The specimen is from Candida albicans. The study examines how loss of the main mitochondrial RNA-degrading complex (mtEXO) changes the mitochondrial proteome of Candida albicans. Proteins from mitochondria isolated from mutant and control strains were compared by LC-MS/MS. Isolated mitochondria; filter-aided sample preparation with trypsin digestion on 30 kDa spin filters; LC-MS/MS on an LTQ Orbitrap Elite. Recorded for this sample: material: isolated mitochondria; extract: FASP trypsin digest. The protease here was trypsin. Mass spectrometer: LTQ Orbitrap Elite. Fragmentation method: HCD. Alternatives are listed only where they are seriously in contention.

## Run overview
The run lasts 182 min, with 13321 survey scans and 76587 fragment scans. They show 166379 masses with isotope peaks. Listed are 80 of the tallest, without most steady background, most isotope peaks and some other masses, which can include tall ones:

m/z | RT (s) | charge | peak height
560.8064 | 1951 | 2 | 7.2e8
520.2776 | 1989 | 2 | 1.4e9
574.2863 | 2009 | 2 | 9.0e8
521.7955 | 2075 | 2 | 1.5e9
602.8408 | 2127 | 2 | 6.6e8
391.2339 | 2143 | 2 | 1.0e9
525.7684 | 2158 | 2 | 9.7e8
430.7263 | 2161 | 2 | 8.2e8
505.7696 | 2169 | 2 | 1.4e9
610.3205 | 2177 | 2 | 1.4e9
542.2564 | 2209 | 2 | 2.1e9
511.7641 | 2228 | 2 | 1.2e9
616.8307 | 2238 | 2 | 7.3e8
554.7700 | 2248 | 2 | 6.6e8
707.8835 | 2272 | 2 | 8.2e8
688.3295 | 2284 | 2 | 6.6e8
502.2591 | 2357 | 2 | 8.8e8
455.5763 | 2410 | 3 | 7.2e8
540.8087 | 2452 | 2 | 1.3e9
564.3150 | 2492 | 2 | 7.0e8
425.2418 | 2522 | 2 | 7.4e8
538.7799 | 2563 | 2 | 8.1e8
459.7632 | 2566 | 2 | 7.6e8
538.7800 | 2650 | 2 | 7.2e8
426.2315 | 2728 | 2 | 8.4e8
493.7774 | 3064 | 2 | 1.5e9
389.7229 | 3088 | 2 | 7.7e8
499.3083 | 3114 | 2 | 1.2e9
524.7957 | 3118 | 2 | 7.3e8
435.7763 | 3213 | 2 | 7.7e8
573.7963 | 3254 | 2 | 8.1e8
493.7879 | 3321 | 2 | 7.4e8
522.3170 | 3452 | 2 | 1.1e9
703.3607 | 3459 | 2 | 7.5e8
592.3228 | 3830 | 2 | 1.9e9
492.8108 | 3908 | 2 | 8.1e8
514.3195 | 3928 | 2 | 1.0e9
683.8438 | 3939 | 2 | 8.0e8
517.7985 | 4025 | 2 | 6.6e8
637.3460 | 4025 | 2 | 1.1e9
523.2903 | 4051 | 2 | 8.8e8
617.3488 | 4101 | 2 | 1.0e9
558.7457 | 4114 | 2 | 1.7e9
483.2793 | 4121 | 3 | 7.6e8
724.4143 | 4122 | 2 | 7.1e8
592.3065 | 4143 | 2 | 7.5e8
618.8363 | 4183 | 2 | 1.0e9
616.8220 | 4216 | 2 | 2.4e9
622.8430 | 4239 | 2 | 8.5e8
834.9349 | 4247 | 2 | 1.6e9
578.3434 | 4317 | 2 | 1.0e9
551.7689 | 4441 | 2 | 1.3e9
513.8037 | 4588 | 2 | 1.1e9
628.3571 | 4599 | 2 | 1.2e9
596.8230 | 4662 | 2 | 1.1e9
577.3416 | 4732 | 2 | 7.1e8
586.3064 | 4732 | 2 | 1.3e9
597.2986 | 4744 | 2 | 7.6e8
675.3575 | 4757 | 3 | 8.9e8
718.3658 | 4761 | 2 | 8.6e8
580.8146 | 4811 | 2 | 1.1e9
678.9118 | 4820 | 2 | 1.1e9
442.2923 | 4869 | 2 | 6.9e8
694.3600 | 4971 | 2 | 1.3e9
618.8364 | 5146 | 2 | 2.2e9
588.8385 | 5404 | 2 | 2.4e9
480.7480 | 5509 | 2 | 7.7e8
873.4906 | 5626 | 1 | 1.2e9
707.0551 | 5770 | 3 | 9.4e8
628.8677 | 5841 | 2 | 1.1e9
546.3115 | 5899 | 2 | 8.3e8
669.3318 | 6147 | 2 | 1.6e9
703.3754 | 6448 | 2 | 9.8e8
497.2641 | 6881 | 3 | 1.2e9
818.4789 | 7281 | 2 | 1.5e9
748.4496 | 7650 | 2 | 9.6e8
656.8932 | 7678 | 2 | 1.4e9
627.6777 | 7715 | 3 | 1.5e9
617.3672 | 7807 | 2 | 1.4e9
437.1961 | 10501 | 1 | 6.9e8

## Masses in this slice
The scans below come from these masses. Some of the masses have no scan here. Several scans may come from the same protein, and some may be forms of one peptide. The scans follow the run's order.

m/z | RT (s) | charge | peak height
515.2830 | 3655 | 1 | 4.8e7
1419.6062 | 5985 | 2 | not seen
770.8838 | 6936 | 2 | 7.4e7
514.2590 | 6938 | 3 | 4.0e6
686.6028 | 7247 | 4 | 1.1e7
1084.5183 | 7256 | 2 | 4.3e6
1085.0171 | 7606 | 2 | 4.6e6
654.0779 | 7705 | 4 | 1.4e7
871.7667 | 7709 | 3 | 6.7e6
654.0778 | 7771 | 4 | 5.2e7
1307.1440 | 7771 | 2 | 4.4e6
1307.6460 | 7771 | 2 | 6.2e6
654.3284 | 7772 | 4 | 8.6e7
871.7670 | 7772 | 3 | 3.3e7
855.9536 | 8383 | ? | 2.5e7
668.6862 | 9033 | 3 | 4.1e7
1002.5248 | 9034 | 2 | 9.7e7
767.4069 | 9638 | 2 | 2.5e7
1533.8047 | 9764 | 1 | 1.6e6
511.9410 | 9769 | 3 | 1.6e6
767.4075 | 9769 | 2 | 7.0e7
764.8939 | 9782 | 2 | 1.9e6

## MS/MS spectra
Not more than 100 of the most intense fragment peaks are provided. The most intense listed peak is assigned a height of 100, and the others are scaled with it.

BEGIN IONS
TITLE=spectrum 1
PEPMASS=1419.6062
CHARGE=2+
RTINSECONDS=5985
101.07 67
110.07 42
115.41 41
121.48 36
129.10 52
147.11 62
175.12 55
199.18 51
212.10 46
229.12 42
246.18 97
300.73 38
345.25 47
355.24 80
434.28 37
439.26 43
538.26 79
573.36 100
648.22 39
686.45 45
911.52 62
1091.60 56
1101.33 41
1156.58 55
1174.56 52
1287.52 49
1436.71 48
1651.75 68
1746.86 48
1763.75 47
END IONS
Call: ILQTEEDEDDDDDEEDEDIVEVVK via the M+2 peak 90%
From: Uncharacterized protein (CAALFM_C601560WA, Q5A4L1)
Interpreted peaks: y1 at 147.11 | y2 at 246.18 | y3 at 345.25 | y5 at 573.36 | y6 at 686.45 | y15 at 1763.75 | b3 at 355.24 | y1-H2O at 129.10 | y10-H2O at 1156.58 | b4-NH3 at 439.26 | a2 at 199.18 | immonium Q at 101.07

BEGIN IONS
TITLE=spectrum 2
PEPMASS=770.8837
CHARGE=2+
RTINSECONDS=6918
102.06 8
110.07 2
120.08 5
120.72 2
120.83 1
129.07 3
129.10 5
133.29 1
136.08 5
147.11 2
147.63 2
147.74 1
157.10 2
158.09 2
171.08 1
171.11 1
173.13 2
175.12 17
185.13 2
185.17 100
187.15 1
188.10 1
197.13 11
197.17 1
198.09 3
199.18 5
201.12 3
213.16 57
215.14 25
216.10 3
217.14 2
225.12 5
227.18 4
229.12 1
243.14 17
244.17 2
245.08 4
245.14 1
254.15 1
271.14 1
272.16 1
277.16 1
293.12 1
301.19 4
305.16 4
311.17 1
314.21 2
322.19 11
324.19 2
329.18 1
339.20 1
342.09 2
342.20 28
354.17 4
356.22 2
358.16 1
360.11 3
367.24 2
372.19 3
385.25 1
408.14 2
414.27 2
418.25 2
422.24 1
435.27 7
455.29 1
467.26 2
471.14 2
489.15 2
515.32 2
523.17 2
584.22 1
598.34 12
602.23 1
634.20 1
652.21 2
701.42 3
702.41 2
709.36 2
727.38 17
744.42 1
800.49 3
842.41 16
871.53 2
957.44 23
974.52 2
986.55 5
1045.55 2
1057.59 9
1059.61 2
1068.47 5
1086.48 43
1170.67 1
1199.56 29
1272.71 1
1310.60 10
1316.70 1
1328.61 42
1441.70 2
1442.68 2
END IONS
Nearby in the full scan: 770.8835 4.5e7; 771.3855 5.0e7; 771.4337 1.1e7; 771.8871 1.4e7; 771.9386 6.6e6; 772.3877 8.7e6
Call: VIEIEDDEYLFR 99%
From: Uncharacterized protein (CAALFM_C601560WA, Q5A4L1)
Interpreted peaks: y1 at 175.12 | y2 at 322.19 | y3 at 435.27 | y4 at 598.34 | y5 at 727.38 | y6 at 842.41 | y7 at 957.44 | y8 at 1086.48 | y9 at 1199.56 | y10 at 1328.61 | y11 at 1441.70 | b2 at 213.16 | b3 at 342.20 | b4 at 455.29 | y1-NH3 at 158.09 | y2-NH3 at 305.16 | y3-NH3 at 418.25 | y5-H2O at 709.36 | y8-H2O at 1068.47 | y10-H2O at 1310.60 | b3-H2O at 324.19 | a2 at 185.17 | a3 at 314.21 | internal IE-CO at 215.14 | internal IE-H2O at 225.12 | internal IE at 243.14 | internal ED at 245.08 | internal YL at 277.16 | internal EY at 293.12 | internal EDD-H2O at 342.09 | internal IEI at 356.22 | internal IED at 358.16 | internal EDD at 360.11 | internal DEY at 408.14 | internal EDDE at 489.15 | internal DDEY at 523.17 | immonium E at 102.06 | immonium F at 120.08 | immonium Y at 136.08

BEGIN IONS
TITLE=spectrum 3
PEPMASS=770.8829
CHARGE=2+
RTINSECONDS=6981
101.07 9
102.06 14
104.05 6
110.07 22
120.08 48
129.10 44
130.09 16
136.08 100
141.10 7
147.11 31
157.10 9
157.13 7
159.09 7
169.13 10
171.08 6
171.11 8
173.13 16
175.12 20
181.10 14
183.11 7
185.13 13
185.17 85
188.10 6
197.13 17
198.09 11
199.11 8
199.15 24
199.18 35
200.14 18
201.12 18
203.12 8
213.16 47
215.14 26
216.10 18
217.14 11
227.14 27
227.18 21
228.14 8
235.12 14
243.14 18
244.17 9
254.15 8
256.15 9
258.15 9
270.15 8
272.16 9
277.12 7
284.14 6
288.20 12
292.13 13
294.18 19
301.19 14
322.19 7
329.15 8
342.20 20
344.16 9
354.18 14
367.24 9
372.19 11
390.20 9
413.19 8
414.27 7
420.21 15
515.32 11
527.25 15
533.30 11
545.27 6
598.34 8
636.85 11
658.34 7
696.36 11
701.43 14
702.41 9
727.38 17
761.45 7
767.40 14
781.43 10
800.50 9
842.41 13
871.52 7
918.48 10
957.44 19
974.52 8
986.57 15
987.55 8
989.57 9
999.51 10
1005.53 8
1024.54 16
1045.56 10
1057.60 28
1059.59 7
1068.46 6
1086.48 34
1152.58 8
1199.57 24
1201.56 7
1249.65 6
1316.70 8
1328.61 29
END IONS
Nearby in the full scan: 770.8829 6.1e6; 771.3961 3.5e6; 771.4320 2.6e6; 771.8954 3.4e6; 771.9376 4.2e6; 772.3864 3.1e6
The same precursor as scan 2. Recurring here: scan 2's y2, y4, y5, y6, y7, y8, y9 and y10.
Call: VIEIEDDEYLFR 99%
From: Uncharacterized protein (CAALFM_C601560WA, Q5A4L1)
Interpreted peaks: y1 at 175.12 | y2 at 322.19 | y4 at 598.34 | y5 at 727.38 | y6 at 842.41 | y7 at 957.44 | y8 at 1086.48 | y9 at 1199.57 | y10 at 1328.61 | b2 at 213.16 | b3 at 342.20 | y8-H2O at 1068.46 | b10-H2O at 1201.56 | a2 at 185.17 | immonium E at 102.06 | immonium F at 120.08 | immonium Y at 136.08

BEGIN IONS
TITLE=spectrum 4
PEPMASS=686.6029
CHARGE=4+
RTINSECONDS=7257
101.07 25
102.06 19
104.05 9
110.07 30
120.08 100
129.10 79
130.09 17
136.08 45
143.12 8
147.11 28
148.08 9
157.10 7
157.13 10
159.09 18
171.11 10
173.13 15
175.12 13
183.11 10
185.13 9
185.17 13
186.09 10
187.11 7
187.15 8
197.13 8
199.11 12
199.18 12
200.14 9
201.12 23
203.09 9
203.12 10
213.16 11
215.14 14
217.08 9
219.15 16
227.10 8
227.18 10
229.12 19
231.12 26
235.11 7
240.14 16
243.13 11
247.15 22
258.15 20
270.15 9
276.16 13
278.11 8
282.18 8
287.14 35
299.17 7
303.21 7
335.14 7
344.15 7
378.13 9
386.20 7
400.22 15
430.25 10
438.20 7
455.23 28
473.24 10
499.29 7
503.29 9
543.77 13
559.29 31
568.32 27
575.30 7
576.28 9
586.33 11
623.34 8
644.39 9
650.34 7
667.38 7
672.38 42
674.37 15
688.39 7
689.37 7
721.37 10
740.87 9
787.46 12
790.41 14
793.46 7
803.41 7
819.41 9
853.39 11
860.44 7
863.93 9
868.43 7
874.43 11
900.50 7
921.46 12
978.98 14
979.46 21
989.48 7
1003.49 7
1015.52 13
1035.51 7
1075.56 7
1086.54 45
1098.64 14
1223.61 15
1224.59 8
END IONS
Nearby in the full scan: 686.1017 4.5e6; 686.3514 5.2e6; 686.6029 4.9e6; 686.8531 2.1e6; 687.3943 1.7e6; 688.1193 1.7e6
Call: KAMVEILDDFVEKHPEELDNIEK via the M+2 peak 99%
From: Uncharacterized protein (CAALFM_C601560WA, Q5A4L1)
Interpreted peaks: y1 at 147.11 | y2 at 276.16 | y4 at 503.29 | y7 at 860.44 | y8 at 989.48 | y9 at 1086.54 | y9++ at 543.77 | y10 at 1223.61 | y12++ at 740.87 | y13++ at 790.41 | y14++ at 863.93 | y15++ at 921.46 | y16++ at 978.98 | y17++ at 1035.51 | b2 at 200.14 | b4 at 430.25 | b5 at 559.29 | b6 at 672.38 | b8 at 900.50 | b9 at 1015.52 | y1-H2O at 129.10 | y1-NH3 at 130.09 | y2-H2O at 258.15 | b2-NH3 at 183.11 | b14-H2O++ at 819.41 | b15-NH3++ at 868.43 | a6 at 644.39 | internal LDD at 344.15 | internal DDF at 378.13 | immonium E at 102.06 | immonium M at 104.05 | immonium H at 110.07 | immonium F at 120.08

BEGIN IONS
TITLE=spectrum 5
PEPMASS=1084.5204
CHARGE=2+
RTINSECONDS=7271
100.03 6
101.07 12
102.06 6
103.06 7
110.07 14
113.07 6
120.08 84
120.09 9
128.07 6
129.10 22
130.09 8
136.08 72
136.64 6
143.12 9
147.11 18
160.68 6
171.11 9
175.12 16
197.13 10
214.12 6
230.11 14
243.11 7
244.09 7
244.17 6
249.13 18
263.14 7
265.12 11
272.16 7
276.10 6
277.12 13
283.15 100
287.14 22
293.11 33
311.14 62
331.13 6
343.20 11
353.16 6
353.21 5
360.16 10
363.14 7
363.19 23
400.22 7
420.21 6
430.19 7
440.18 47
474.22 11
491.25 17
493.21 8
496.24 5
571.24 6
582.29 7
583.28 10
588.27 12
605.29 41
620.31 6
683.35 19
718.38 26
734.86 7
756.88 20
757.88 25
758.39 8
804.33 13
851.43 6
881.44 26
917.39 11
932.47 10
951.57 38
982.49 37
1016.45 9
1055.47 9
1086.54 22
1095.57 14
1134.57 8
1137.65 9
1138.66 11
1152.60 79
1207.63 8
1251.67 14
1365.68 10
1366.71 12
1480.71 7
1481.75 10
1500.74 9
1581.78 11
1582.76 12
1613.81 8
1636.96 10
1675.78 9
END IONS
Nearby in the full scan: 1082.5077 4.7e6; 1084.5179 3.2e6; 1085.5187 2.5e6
Call: FYEFTDNVGITYLNQSEK 99%
From: Uncharacterized protein (CAALFM_C601560WA, Q5A4L1)
Interpreted peaks: y1 at 147.11 | y3 at 363.19 | y4 at 491.25 | y5 at 605.29 | y6 at 718.38 | y7 at 881.44 | y8 at 982.49 | y9 at 1095.57 | y10 at 1152.60 | y11 at 1251.67 | y12++ at 683.35 | y13 at 1480.71 | y14 at 1581.78 | b2 at 311.14 | b3 at 440.18 | b8 at 1016.45 | y1-H2O at 129.10 | y1-NH3 at 130.09 | y4-NH3 at 474.22 | y5-NH3 at 588.27 | y10-H2O at 1134.57 | a2 at 283.15 | internal GI-CO at 143.12 | internal GI at 171.11 | internal NV at 214.12 | internal NQ at 243.11 | internal FT at 249.13 | internal TY at 265.12 | internal GIT at 272.16 | internal EF at 277.12 | internal YE at 293.11 | internal TDN at 331.13 | internal TDNV at 430.19 | immonium Q at 101.07 | immonium E at 102.06 | immonium F at 120.08 | immonium Y at 136.08

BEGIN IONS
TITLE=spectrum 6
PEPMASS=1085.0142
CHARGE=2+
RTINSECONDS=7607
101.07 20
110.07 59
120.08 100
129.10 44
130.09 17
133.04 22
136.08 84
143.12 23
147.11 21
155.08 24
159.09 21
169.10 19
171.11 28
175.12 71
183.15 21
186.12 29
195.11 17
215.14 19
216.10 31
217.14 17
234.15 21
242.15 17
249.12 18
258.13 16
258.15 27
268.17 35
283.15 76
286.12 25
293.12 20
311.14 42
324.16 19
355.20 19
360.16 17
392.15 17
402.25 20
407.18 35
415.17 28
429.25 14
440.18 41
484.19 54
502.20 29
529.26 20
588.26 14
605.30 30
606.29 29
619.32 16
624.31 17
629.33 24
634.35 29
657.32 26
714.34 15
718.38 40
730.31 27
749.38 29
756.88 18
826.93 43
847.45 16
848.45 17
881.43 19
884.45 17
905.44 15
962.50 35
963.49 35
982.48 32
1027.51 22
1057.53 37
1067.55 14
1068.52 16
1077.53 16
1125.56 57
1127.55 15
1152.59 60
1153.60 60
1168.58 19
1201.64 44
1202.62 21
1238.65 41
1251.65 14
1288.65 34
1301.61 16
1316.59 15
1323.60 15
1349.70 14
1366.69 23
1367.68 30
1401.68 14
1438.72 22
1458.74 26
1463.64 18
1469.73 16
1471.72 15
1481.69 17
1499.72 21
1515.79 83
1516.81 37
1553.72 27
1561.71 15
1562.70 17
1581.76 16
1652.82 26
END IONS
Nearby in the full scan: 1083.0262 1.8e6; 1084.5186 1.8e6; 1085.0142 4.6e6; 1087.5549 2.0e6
Compared with scan 5, this peptide measures about 0.99 Da heavier. The peaks in common include scan 5's b3, y1, y5, y6, y7, y8, y10 and y11. Shifted by that mass: that scan's y13 to 1481.69.
Call: FYEFTDN[+0.9840]VGITYLNQSEK 70% or FYEFTDNVGITYLNQSEK via the M+1 peak 25%
The 1 Da shift has two readings: isotope or deamidation.
From: Uncharacterized protein (CAALFM_C601560WA, Q5A4L1)
Interpreted peaks under the best match: y1 at 147.11 | y5 at 605.30 | y6 at 718.38 | y7 at 881.43 | y8 at 982.48 | y10 at 1152.59 | y11 at 1251.65 | y12 at 1366.69 | y13 at 1481.69 | b2 at 311.14 | b3 at 440.18 | y1-H2O at 129.10 | y1-NH3 at 130.09 | y2-H2O at 258.15 | y5-NH3 at 588.26 | a2 at 283.15 | immonium Q at 101.07 | immonium F at 120.08 | immonium Y at 136.08 | y10 iso1 at 1153.60

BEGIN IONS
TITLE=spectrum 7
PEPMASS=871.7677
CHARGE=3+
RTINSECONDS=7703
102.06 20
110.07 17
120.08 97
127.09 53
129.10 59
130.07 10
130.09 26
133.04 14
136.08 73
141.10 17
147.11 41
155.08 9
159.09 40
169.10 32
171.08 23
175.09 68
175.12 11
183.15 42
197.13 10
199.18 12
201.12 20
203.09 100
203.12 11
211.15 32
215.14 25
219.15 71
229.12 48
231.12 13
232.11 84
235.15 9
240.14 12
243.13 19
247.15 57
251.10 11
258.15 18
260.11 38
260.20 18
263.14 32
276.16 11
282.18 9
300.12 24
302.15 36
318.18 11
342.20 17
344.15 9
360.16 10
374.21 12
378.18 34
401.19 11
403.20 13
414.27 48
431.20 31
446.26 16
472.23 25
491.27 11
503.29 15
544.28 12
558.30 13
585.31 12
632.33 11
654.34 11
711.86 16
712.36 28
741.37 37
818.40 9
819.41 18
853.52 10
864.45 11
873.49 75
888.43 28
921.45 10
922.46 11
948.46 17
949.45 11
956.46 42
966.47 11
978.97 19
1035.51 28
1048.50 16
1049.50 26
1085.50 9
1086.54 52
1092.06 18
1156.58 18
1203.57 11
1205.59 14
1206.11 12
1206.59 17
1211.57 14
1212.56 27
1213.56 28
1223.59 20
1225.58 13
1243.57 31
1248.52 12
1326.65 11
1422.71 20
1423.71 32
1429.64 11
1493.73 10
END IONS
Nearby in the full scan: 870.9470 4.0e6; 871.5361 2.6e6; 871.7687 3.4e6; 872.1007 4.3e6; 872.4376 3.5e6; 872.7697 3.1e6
Call: AMVEILDDFVEKHPEELDNIEK 99%
From: Uncharacterized protein (CAALFM_C601560WA, Q5A4L1)
Interpreted peaks: y1 at 147.11 | y2 at 276.16 | y4 at 503.29 | y9 at 1086.54 | y10 at 1223.59 | y15++ at 921.45 | y16++ at 978.97 | y17++ at 1035.51 | y18++ at 1092.06 | y19++ at 1156.58 | y20++ at 1206.11 | b2 at 203.09 | b3 at 302.15 | b4 at 431.20 | b5 at 544.28 | y1-H2O at 129.10 | y1-NH3 at 130.09 | y2-H2O at 258.15 | y2-NH3++ at 130.07 | y10-H2O at 1205.59 | b21-NH3++ at 1225.58 | a2 at 175.09 | a4 at 403.20 | internal VEI at 342.20 | internal LDD at 344.15 | internal MVE at 360.16 | immonium E at 102.06 | immonium H at 110.07 | immonium F at 120.08 | y10-H2O iso1 at 1206.59

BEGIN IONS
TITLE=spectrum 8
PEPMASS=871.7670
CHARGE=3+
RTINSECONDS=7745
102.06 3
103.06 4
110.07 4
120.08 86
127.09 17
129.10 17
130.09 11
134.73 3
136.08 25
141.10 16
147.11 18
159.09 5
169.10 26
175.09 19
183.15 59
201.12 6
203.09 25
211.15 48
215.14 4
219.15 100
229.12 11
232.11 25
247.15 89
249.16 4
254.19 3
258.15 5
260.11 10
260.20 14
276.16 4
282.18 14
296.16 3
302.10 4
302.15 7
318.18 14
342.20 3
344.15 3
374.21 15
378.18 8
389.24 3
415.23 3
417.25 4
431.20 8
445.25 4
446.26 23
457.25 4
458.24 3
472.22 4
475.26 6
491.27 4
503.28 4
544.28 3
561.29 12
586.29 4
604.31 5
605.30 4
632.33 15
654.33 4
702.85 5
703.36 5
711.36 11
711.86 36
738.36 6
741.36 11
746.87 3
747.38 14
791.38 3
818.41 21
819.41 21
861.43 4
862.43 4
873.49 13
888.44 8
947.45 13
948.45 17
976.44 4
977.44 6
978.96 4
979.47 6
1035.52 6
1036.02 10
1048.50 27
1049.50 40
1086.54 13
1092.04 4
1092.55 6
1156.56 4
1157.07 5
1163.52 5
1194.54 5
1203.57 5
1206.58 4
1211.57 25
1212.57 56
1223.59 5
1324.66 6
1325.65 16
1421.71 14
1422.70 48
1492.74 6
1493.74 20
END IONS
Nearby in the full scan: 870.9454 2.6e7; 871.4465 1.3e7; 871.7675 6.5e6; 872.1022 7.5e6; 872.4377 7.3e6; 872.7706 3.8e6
Same precursor as scan 7. The peaks in common include that scan's y2, y4, y9, y10, y16++, y17++, y18++ and y19++.
Call: AMVEILDDFVEKHPEELDNIEK 99%
From: Uncharacterized protein (CAALFM_C601560WA, Q5A4L1)
Interpreted peaks: y1 at 147.11 | y2 at 276.16 | y3 at 389.24 | y4 at 503.28 | y9 at 1086.54 | y10 at 1223.59 | y16++ at 978.96 | y17++ at 1035.52 | y18++ at 1092.04 | y19++ at 1156.56 | b2 at 203.09 | b3 at 302.15 | b4 at 431.20 | b5 at 544.28 | y1-H2O at 129.10 | y1-NH3 at 130.09 | y2-H2O at 258.15 | y10-NH3 at 1206.58 | a2 at 175.09 | immonium E at 102.06 | immonium H at 110.07 | immonium F at 120.08 | y16++ iso1 at 979.47 | y17++ iso1 at 1036.02 | y18++ iso1 at 1092.55
Probably mixed in: C[+57.0215]VVDDKVDSDDYSDLFSYIC[+57.0215]AK, charge 3, m/z 872.05; its peaks: b2 at 260.11 | y3 at 378.18 | y4 at 491.27 | y5 at 654.33 | y6 at 741.36 | y7 at 888.44 | y10 at 1203.57

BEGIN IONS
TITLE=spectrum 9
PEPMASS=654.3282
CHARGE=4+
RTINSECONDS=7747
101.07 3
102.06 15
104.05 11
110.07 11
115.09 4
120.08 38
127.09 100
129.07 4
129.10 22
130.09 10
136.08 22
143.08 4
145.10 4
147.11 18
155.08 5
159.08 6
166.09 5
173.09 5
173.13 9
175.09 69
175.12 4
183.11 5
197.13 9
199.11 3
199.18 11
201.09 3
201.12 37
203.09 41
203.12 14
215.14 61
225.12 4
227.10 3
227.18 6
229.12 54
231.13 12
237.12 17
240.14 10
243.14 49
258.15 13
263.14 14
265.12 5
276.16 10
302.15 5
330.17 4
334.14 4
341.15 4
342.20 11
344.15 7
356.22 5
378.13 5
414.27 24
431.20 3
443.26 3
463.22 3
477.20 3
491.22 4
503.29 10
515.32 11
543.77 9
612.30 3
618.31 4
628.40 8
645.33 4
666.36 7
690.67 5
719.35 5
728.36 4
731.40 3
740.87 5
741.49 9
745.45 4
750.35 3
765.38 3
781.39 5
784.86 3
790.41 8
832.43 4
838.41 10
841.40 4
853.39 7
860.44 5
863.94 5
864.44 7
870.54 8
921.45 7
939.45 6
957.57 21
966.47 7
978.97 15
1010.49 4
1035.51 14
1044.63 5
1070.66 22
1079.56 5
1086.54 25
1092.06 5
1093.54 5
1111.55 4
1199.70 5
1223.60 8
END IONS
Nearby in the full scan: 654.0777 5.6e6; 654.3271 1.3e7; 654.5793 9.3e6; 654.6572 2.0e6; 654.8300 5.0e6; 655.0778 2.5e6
Call: AMVEILDDFVEKHPEELDNIEK via the M+1 peak 99%
From: Uncharacterized protein (CAALFM_C601560WA, Q5A4L1)
Interpreted peaks: y1 at 147.11 | y2 at 276.16 | y4 at 503.29 | y5 at 618.31 | y6 at 731.40 | y7 at 860.44 | y9 at 1086.54 | y9++ at 543.77 | y10 at 1223.60 | y10++ at 612.30 | y12++ at 740.87 | y13++ at 790.41 | y14++ at 863.94 | y15++ at 921.45 | y16++ at 978.97 | y17++ at 1035.51 | y17+++ at 690.67 | y18++ at 1092.06 | b2 at 203.09 | b3 at 302.15 | b4 at 431.20 | y1-H2O at 129.10 | y1-NH3 at 130.09 | y2-H2O at 258.15 | a2 at 175.09 | internal VEI at 342.20 | internal LDD at 344.15 | internal EIL at 356.22 | internal DDF at 378.13 | internal DDFV at 477.20 | internal LDDF at 491.22 | immonium E at 102.06 | immonium M at 104.05 | immonium H at 110.07 | immonium F at 120.08 | y14++ iso1 at 864.44

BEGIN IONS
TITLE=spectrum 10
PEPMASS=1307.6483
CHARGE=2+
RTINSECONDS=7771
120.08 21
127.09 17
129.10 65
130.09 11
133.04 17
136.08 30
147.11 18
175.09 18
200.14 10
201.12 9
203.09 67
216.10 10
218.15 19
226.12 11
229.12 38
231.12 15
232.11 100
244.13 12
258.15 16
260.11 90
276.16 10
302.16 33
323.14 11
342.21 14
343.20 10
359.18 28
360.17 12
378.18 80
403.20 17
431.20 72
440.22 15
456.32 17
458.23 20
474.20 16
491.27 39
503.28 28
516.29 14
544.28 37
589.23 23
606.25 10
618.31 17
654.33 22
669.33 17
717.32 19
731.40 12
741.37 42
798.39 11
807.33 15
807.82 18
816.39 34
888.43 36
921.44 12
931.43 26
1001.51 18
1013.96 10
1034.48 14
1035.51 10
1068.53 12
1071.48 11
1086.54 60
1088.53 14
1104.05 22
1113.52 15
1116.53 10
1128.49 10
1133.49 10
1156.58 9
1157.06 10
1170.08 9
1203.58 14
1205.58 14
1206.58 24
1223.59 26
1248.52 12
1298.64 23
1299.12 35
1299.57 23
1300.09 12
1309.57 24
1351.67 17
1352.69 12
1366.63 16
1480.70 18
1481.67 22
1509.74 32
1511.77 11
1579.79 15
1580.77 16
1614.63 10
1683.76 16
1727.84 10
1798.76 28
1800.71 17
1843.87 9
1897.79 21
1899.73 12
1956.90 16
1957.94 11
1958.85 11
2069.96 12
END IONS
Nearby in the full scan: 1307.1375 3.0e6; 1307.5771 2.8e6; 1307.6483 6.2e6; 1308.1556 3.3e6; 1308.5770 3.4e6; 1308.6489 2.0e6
Call: AMVEILDDFVEKHPEELDNIEK via the M+1 peak 99%
From: Uncharacterized protein (CAALFM_C601560WA, Q5A4L1)
Interpreted peaks: y1 at 147.11 | y2 at 276.16 | y4 at 503.28 | y5 at 618.31 | y6 at 731.40 | y9 at 1086.54 | y10 at 1223.59 | y11 at 1351.67 | y12 at 1480.70 | y13 at 1579.79 | y15++ at 921.44 | y16 at 1956.90 | y17++ at 1035.51 | y19++ at 1156.58 | b2 at 203.09 | b3 at 302.16 | b4 at 431.20 | b5 at 544.28 | b9 at 1034.48 | y1-H2O at 129.10 | y1-NH3 at 130.09 | y2-H2O at 258.15 | y9-H2O at 1068.53 | y10-H2O at 1205.58 | y10-NH3 at 1206.58 | b13-H2O at 1509.74 | a2 at 175.09 | a4 at 403.20 | a5 at 516.29 | p-NH3++ at 1298.64 | internal VEI at 342.21 | immonium F at 120.08

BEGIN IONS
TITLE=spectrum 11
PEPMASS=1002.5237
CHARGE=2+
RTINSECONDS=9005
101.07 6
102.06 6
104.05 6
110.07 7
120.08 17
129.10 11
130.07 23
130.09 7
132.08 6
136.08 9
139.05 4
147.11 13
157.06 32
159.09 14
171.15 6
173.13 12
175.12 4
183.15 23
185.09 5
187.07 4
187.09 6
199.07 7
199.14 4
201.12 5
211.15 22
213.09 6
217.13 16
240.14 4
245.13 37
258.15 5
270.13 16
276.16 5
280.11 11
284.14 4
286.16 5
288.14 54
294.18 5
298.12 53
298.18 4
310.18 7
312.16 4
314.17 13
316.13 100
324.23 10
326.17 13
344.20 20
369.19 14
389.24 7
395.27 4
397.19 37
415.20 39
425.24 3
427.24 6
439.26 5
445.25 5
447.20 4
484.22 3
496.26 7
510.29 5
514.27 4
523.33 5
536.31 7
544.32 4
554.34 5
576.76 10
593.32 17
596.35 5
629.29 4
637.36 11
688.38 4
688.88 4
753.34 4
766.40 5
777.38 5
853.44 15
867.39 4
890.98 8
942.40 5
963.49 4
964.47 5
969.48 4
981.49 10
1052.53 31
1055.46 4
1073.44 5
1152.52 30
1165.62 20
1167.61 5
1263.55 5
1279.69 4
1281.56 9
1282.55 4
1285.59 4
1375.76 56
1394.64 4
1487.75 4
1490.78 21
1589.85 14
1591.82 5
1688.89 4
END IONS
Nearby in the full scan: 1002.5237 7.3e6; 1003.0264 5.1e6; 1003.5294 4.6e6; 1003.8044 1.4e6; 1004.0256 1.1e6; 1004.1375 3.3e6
Call: EWVVDPIIAQSETFIEK 99%
From: Uncharacterized protein (CAALFM_C601560WA, Q5A4L1)
Interpreted peaks: y1 at 147.11 | y2 at 276.16 | y3 at 389.24 | y4 at 536.31 | y5 at 637.36 | y6 at 766.40 | y7 at 853.44 | y8 at 981.49 | y9 at 1052.53 | y10 at 1165.62 | y12 at 1375.76 | y12++ at 688.38 | y13 at 1490.78 | y14 at 1589.85 | b2 at 316.13 | b3 at 415.20 | b4 at 514.27 | b5 at 629.29 | y1-H2O at 129.10 | y1-NH3 at 130.09 | y2-H2O at 258.15 | y8-H2O at 963.49 | y8-NH3 at 964.47 | b2-H2O at 298.12 | b3-H2O at 397.19 | b4-H2O at 496.26 | a1 at 102.06 | a2 at 288.14 | internal VV-CO at 171.15 | internal PI-CO at 183.15 | internal DP-CO at 185.09 | internal VV at 199.14 | internal PI at 211.15 | internal DP at 213.09 | internal WV at 286.16 | internal VDP at 312.16 | internal VVD at 314.17 | internal PII at 324.23 | internal DPI at 326.17 | internal PIIA at 395.27 | internal VDPI at 425.24 | internal DPII at 439.26 | internal PIIAQ at 523.33 | immonium Q at 101.07 | immonium F at 120.08 | immonium W at 159.09 | y12++ iso1 at 688.88

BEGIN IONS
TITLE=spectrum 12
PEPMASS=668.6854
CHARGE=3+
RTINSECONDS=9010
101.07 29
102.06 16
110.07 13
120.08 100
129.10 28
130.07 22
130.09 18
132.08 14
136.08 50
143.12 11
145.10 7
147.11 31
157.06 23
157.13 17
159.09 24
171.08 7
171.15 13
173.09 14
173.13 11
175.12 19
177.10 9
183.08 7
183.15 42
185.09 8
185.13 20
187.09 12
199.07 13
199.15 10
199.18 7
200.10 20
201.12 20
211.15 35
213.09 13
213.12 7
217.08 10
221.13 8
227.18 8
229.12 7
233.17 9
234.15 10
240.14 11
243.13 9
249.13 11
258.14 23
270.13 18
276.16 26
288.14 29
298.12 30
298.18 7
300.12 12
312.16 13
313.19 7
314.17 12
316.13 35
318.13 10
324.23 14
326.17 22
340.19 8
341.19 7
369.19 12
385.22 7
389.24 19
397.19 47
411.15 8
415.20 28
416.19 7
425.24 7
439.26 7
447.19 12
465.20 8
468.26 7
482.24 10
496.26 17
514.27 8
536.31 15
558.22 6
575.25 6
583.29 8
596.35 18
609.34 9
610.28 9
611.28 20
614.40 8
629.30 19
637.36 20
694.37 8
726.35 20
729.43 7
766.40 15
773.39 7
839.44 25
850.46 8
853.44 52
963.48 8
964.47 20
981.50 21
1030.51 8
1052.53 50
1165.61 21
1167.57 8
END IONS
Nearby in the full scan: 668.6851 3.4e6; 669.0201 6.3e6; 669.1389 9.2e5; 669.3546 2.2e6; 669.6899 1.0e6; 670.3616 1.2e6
Same neutral mass as scan 11, at another charge and at about the same time. Recurring here: that scan's y3, y4, y5, y6, y7, y8, y9 and y10.
Call: EWVVDPIIAQSETFIEK 99%
From: Uncharacterized protein (CAALFM_C601560WA, Q5A4L1)
Interpreted peaks: y1 at 147.11 | y2 at 276.16 | y3 at 389.24 | y4 at 536.31 | y5 at 637.36 | y6 at 766.40 | y7 at 853.44 | y8 at 981.50 | y9 at 1052.53 | y10 at 1165.61 | b2 at 316.13 | b3 at 415.20 | b4 at 514.27 | b5 at 629.30 | b6 at 726.35 | b7 at 839.44 | y1-H2O at 129.10 | y1-NH3 at 130.09 | y2-H2O at 258.14 | y8-H2O at 963.48 | y8-NH3 at 964.47 | y8-H2O++ at 482.24 | b2-H2O at 298.12 | b3-H2O at 397.19 | b4-H2O at 496.26 | b5-H2O at 611.28 | a1 at 102.06 | a2 at 288.14 | internal IA-CO at 157.13 | internal VV-CO at 171.15 | internal PI-CO at 183.15 | internal DP-CO at 185.09 | internal IA at 185.13 | internal SE-H2O at 199.07 | internal VV at 199.15 | internal II-CO at 199.18 | internal AQ at 200.10 | internal PI at 211.15 | internal DP at 213.09 | internal SE at 217.08 | internal TF-CO at 221.13 | internal II at 227.18 | internal IE at 243.13 | internal TF at 249.13 | internal SET-H2O at 300.12 | internal VDP at 312.16 | internal IAQ at 313.19 | internal VVD at 314.17 | internal SET at 318.13 | internal PII at 324.23 | internal DPI at 326.17 | internal WVV at 385.22 | internal VDPI at 425.24 | internal DPII at 439.26 | internal SETF at 465.20 | immonium Q at 101.07 | immonium F at 120.08 | immonium W at 159.09

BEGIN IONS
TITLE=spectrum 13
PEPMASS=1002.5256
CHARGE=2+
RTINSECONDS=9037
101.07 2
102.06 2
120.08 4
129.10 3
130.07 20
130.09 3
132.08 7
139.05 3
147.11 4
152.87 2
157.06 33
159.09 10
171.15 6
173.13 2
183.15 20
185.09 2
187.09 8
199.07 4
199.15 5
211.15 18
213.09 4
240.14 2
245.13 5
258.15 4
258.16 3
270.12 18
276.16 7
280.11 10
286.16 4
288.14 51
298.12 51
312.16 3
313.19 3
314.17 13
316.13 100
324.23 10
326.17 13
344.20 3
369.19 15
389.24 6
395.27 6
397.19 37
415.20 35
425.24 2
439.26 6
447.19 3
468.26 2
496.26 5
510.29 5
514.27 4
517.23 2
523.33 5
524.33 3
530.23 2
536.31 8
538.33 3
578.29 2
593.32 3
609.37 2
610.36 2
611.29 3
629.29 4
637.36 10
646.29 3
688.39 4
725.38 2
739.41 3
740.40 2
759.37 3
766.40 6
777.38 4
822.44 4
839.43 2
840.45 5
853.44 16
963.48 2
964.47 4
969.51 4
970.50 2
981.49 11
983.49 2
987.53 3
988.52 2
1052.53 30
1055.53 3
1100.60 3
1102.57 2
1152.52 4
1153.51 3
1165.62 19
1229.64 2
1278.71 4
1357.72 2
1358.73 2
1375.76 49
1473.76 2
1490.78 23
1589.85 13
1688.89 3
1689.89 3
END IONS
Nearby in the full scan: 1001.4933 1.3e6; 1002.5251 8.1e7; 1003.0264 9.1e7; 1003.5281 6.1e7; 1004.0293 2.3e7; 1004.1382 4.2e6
The same neutral mass as scan 12, in a different charge state and at about the same time. Shared peaks include scan 12's y3, y4, y5, y6, y7, y8, y9 and y10.
Call: EWVVDPIIAQSETFIEK 99%
From: Uncharacterized protein (CAALFM_C601560WA, Q5A4L1)
Interpreted peaks: y1 at 147.11 | y2 at 276.16 | y3 at 389.24 | y4 at 536.31 | y5 at 637.36 | y6 at 766.40 | y7 at 853.44 | y8 at 981.49 | y9 at 1052.53 | y10 at 1165.62 | y11 at 1278.71 | y12 at 1375.76 | y12++ at 688.39 | y13 at 1490.78 | y14 at 1589.85 | b2 at 316.13 | b3 at 415.20 | b4 at 514.27 | b5 at 629.29 | b7 at 839.43 | y1-H2O at 129.10 | y1-NH3 at 130.09 | y2-H2O at 258.15 | y8-H2O at 963.48 | y8-NH3 at 964.47 | y12-NH3 at 1358.73 | y13-NH3 at 1473.76 | b2-H2O at 298.12 | b3-H2O at 397.19 | b4-H2O at 496.26 | b5-H2O at 611.29 | a1 at 102.06 | a2 at 288.14 | internal VV-CO at 171.15 | internal PI-CO at 183.15 | internal DP-CO at 185.09 | internal VV at 199.15 | internal PI at 211.15 | internal DP at 213.09 | internal WV at 286.16 | internal VDP at 312.16 | internal IAQ at 313.19 | internal VVD at 314.17 | internal PII at 324.23 | internal DPI at 326.17 | internal PIIA at 395.27 | internal VDPI at 425.24 | internal DPII at 439.26 | internal PIIAQ at 523.33 | immonium Q at 101.07 | immonium F at 120.08 | immonium W at 159.09

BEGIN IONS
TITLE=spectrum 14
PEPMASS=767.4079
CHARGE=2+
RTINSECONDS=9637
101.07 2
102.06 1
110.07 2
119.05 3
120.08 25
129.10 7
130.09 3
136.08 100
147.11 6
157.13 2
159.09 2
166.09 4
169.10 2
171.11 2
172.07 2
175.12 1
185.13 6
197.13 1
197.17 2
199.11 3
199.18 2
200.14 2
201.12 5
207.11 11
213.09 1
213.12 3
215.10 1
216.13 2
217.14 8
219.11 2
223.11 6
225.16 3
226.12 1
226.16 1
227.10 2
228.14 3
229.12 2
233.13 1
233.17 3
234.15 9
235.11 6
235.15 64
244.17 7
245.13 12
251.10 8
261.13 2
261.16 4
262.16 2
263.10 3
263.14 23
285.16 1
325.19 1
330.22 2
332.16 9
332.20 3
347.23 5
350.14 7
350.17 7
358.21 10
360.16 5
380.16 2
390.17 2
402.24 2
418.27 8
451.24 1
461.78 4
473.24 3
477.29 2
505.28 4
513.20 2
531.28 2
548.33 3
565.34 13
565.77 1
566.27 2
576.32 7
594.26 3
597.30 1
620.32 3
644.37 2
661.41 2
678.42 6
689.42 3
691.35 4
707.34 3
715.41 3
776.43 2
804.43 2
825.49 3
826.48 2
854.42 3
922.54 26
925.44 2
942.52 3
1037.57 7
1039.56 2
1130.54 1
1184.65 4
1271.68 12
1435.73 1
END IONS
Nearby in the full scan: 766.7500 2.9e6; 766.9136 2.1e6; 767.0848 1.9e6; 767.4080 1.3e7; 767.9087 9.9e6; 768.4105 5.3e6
Call: VYSFDPFIFALSK 99%
From: Uncharacterized protein (CAALFM_C601560WA, Q5A4L1)
Interpreted peaks: y1 at 147.11 | y2 at 234.15 | y3 at 347.23 | y4 at 418.27 | y5 at 565.34 | y6 at 678.42 | y7 at 825.49 | y8 at 922.54 | y8++ at 461.78 | y9 at 1037.57 | y10 at 1184.65 | y11 at 1271.68 | b2 at 263.14 | b3 at 350.17 | y1-H2O at 129.10 | y1-NH3 at 130.09 | y2-H2O at 216.13 | b2-H2O at 245.13 | b3-H2O at 332.16 | b5-H2O at 594.26 | a2 at 235.15 | internal AL-CO at 157.13 | internal AL at 185.13 | internal LS at 201.12 | internal SF-CO at 207.11 | internal DP at 213.09 | internal FA at 219.11 | internal YS-CO at 223.11 | internal FI-CO at 233.17 | internal SF at 235.11 | internal YS at 251.10 | internal FI at 261.16 | internal FD at 263.10 | internal IFA at 332.20 | internal SFD at 350.14 | internal PFI at 358.21 | internal FDP at 360.16 | internal DPFI at 473.24 | internal PFIF at 505.28 | internal PFIFA at 576.32 | immonium F at 120.08 | immonium Y at 136.08

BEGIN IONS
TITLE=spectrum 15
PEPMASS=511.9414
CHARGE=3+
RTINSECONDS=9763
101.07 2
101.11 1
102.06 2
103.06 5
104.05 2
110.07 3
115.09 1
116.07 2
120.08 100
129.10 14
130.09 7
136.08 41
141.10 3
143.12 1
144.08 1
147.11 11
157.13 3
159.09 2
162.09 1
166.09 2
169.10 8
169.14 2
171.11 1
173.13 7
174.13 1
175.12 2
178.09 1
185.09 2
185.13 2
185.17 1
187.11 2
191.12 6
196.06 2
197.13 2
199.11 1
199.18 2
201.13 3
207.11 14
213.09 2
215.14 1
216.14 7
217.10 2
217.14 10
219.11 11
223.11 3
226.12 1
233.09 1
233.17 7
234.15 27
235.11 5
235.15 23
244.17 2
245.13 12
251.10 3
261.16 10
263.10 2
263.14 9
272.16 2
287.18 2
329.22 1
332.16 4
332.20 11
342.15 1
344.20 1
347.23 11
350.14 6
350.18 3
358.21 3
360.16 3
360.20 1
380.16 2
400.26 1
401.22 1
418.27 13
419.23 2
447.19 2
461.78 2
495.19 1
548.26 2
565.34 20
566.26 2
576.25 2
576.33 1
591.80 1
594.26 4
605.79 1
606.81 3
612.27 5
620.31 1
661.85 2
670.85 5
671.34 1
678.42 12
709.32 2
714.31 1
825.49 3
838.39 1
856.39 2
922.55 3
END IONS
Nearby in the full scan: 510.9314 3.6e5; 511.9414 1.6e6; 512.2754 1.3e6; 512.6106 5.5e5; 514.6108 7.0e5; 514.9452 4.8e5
Same neutral mass as scan 14, at another charge, but 2 min later. The peaks in common include that scan's y2, y3, y4, y5, y6, y7, y8 and y8++.
Call: VYSFDPFIFALSK 99%
From: Uncharacterized protein (CAALFM_C601560WA, Q5A4L1)
Interpreted peaks: y1 at 147.11 | y2 at 234.15 | y3 at 347.23 | y4 at 418.27 | y5 at 565.34 | y6 at 678.42 | y7 at 825.49 | y8 at 922.55 | y8++ at 461.78 | b2 at 263.14 | b3 at 350.18 | b5 at 612.27 | b7 at 856.39 | y1-H2O at 129.10 | y1-NH3 at 130.09 | y2-H2O at 216.14 | y3-H2O at 329.22 | y4-H2O at 400.26 | y4-NH3++ at 201.13 | b2-H2O at 245.13 | b3-H2O at 332.16 | b5-H2O at 594.26 | b7-H2O at 838.39 | a2 at 235.15 | internal AL-CO at 157.13 | internal DP-CO at 185.09 | internal AL at 185.13 | internal FA-CO at 191.12 | internal SF-CO at 207.11 | internal DP at 213.09 | internal SF-H2O at 217.10 | internal FA at 219.11 | internal YS-CO at 223.11 | internal YS-H2O at 233.09 | internal FI-CO at 233.17 | internal SF at 235.11 | internal YS at 251.10 | internal FI at 261.16 | internal FD at 263.10 | internal ALS at 272.16 | internal IFA at 332.20 | internal SFD at 350.14 | internal PFI at 358.21 | internal FDP at 360.16 | internal FALS at 419.23 | internal SFDP at 447.19 | immonium K at 101.11 | immonium F at 120.08 | immonium Y at 136.08

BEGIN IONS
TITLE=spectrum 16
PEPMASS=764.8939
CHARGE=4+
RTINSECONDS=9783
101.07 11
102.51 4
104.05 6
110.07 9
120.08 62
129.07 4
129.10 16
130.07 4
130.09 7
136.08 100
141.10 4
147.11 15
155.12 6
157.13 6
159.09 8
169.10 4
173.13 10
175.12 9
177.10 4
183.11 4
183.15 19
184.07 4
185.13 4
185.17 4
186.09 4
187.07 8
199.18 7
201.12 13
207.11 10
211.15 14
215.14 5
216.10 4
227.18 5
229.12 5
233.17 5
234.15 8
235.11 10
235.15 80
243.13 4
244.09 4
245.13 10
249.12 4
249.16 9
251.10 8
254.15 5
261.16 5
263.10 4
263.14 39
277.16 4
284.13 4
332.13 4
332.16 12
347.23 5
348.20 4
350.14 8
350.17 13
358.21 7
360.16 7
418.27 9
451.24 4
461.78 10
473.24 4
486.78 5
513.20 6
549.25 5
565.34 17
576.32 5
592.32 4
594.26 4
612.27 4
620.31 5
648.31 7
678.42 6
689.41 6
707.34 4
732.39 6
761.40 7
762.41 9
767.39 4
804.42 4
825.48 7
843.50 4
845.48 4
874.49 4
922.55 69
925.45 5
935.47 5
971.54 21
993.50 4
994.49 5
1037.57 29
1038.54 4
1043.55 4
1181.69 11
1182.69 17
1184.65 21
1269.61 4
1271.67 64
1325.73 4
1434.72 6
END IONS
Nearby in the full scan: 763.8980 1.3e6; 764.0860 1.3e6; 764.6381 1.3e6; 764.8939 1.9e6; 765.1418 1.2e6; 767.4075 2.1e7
Call: VIEIEDDEYLFRVYSFDPFIFALSK via the M+1 peak 98%
From: Uncharacterized protein (CAALFM_C601560WA, Q5A4L1)
Interpreted peaks: y1 at 147.11 | y2 at 234.15 | y3 at 347.23 | y4 at 418.27 | y5 at 565.34 | y6 at 678.42 | y7 at 825.48 | y8 at 922.55 | y8++ at 461.78 | y9 at 1037.57 | y10 at 1184.65 | y11 at 1271.67 | y1-H2O at 129.10 | y1-NH3 at 130.09 | y4-NH3++ at 201.12 | a2 at 185.17 | internal AL-CO at 157.13 | internal AL at 185.13 | internal SF-CO at 207.11 | internal IE-CO at 215.14 | internal LF-CO at 233.17 | internal SF at 235.11 | internal VY-CO at 235.15 | internal IE at 243.13 | internal PF at 245.13 | internal YL-CO at 249.16 | internal YS at 251.10 | internal LF at 261.16 | internal FD at 263.10 | internal VY at 263.14 | internal YL at 277.16 | internal SFD-H2O at 332.13 | internal VYS-H2O at 332.16 | internal SFD at 350.14 | internal VYS at 350.17 | internal PFI at 358.21 | internal FDP at 360.16 | internal DPFI at 473.24 | internal YSFD at 513.20 | internal PFIFA at 576.32 | internal PFIFAL at 689.41 | immonium F at 120.08 | immonium Y at 136.08

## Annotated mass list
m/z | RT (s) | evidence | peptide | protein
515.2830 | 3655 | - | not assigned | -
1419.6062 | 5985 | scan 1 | ILQTEEDEDDDDDEEDEDIVEVVK via the M+2 peak | Uncharacterized protein (Q5A4L1)
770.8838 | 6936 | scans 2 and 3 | VIEIEDDEYLFR | Uncharacterized protein (Q5A4L1)
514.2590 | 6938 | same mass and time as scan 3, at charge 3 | VIEIEDDEYLFR | Uncharacterized protein (Q5A4L1)
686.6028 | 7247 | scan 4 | KAMVEILDDFVEKHPEELDNIEK via the M+2 peak | Uncharacterized protein (Q5A4L1)
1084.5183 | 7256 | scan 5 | FYEFTDNVGITYLNQSEK | Uncharacterized protein (Q5A4L1)
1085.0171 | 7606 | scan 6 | FYEFTDN[+0.9840]VGITYLNQSEK (uncertain) | Uncharacterized protein (Q5A4L1)
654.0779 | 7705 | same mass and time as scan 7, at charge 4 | AMVEILDDFVEKHPEELDNIEK | Uncharacterized protein (Q5A4L1)
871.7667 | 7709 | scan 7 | AMVEILDDFVEKHPEELDNIEK | Uncharacterized protein (Q5A4L1)
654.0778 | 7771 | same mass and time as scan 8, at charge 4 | AMVEILDDFVEKHPEELDNIEK | Uncharacterized protein (Q5A4L1)
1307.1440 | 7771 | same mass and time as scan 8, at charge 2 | AMVEILDDFVEKHPEELDNIEK | Uncharacterized protein (Q5A4L1)
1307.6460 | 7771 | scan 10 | AMVEILDDFVEKHPEELDNIEK via the M+1 peak | Uncharacterized protein (Q5A4L1)
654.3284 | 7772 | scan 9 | AMVEILDDFVEKHPEELDNIEK via the M+1 peak | Uncharacterized protein (Q5A4L1)
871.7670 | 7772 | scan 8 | AMVEILDDFVEKHPEELDNIEK | Uncharacterized protein (Q5A4L1)
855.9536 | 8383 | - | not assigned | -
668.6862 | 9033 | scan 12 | EWVVDPIIAQSETFIEK | Uncharacterized protein (Q5A4L1)
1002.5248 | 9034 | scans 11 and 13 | EWVVDPIIAQSETFIEK | Uncharacterized protein (Q5A4L1)
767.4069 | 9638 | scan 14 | VYSFDPFIFALSK | Uncharacterized protein (Q5A4L1)
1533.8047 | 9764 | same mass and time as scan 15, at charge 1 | VYSFDPFIFALSK | Uncharacterized protein (Q5A4L1)
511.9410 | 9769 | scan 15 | VYSFDPFIFALSK | Uncharacterized protein (Q5A4L1)
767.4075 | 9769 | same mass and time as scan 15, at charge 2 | VYSFDPFIFALSK | Uncharacterized protein (Q5A4L1)
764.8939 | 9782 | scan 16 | VIEIEDDEYLFRVYSFDPFIFALSK via the M+1 peak | Uncharacterized protein (Q5A4L1)

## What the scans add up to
- Scans 1, 2, 3, 4, 5, 6, 7, 8, 9, 10, 11, 12, 13, 14, 15 and 16: 8 peptides of Uncharacterized protein (CAALFM_C601560WA, Q5A4L1). These scans cover residues 35-81, 123-157 and 253-277 of its 344 residues.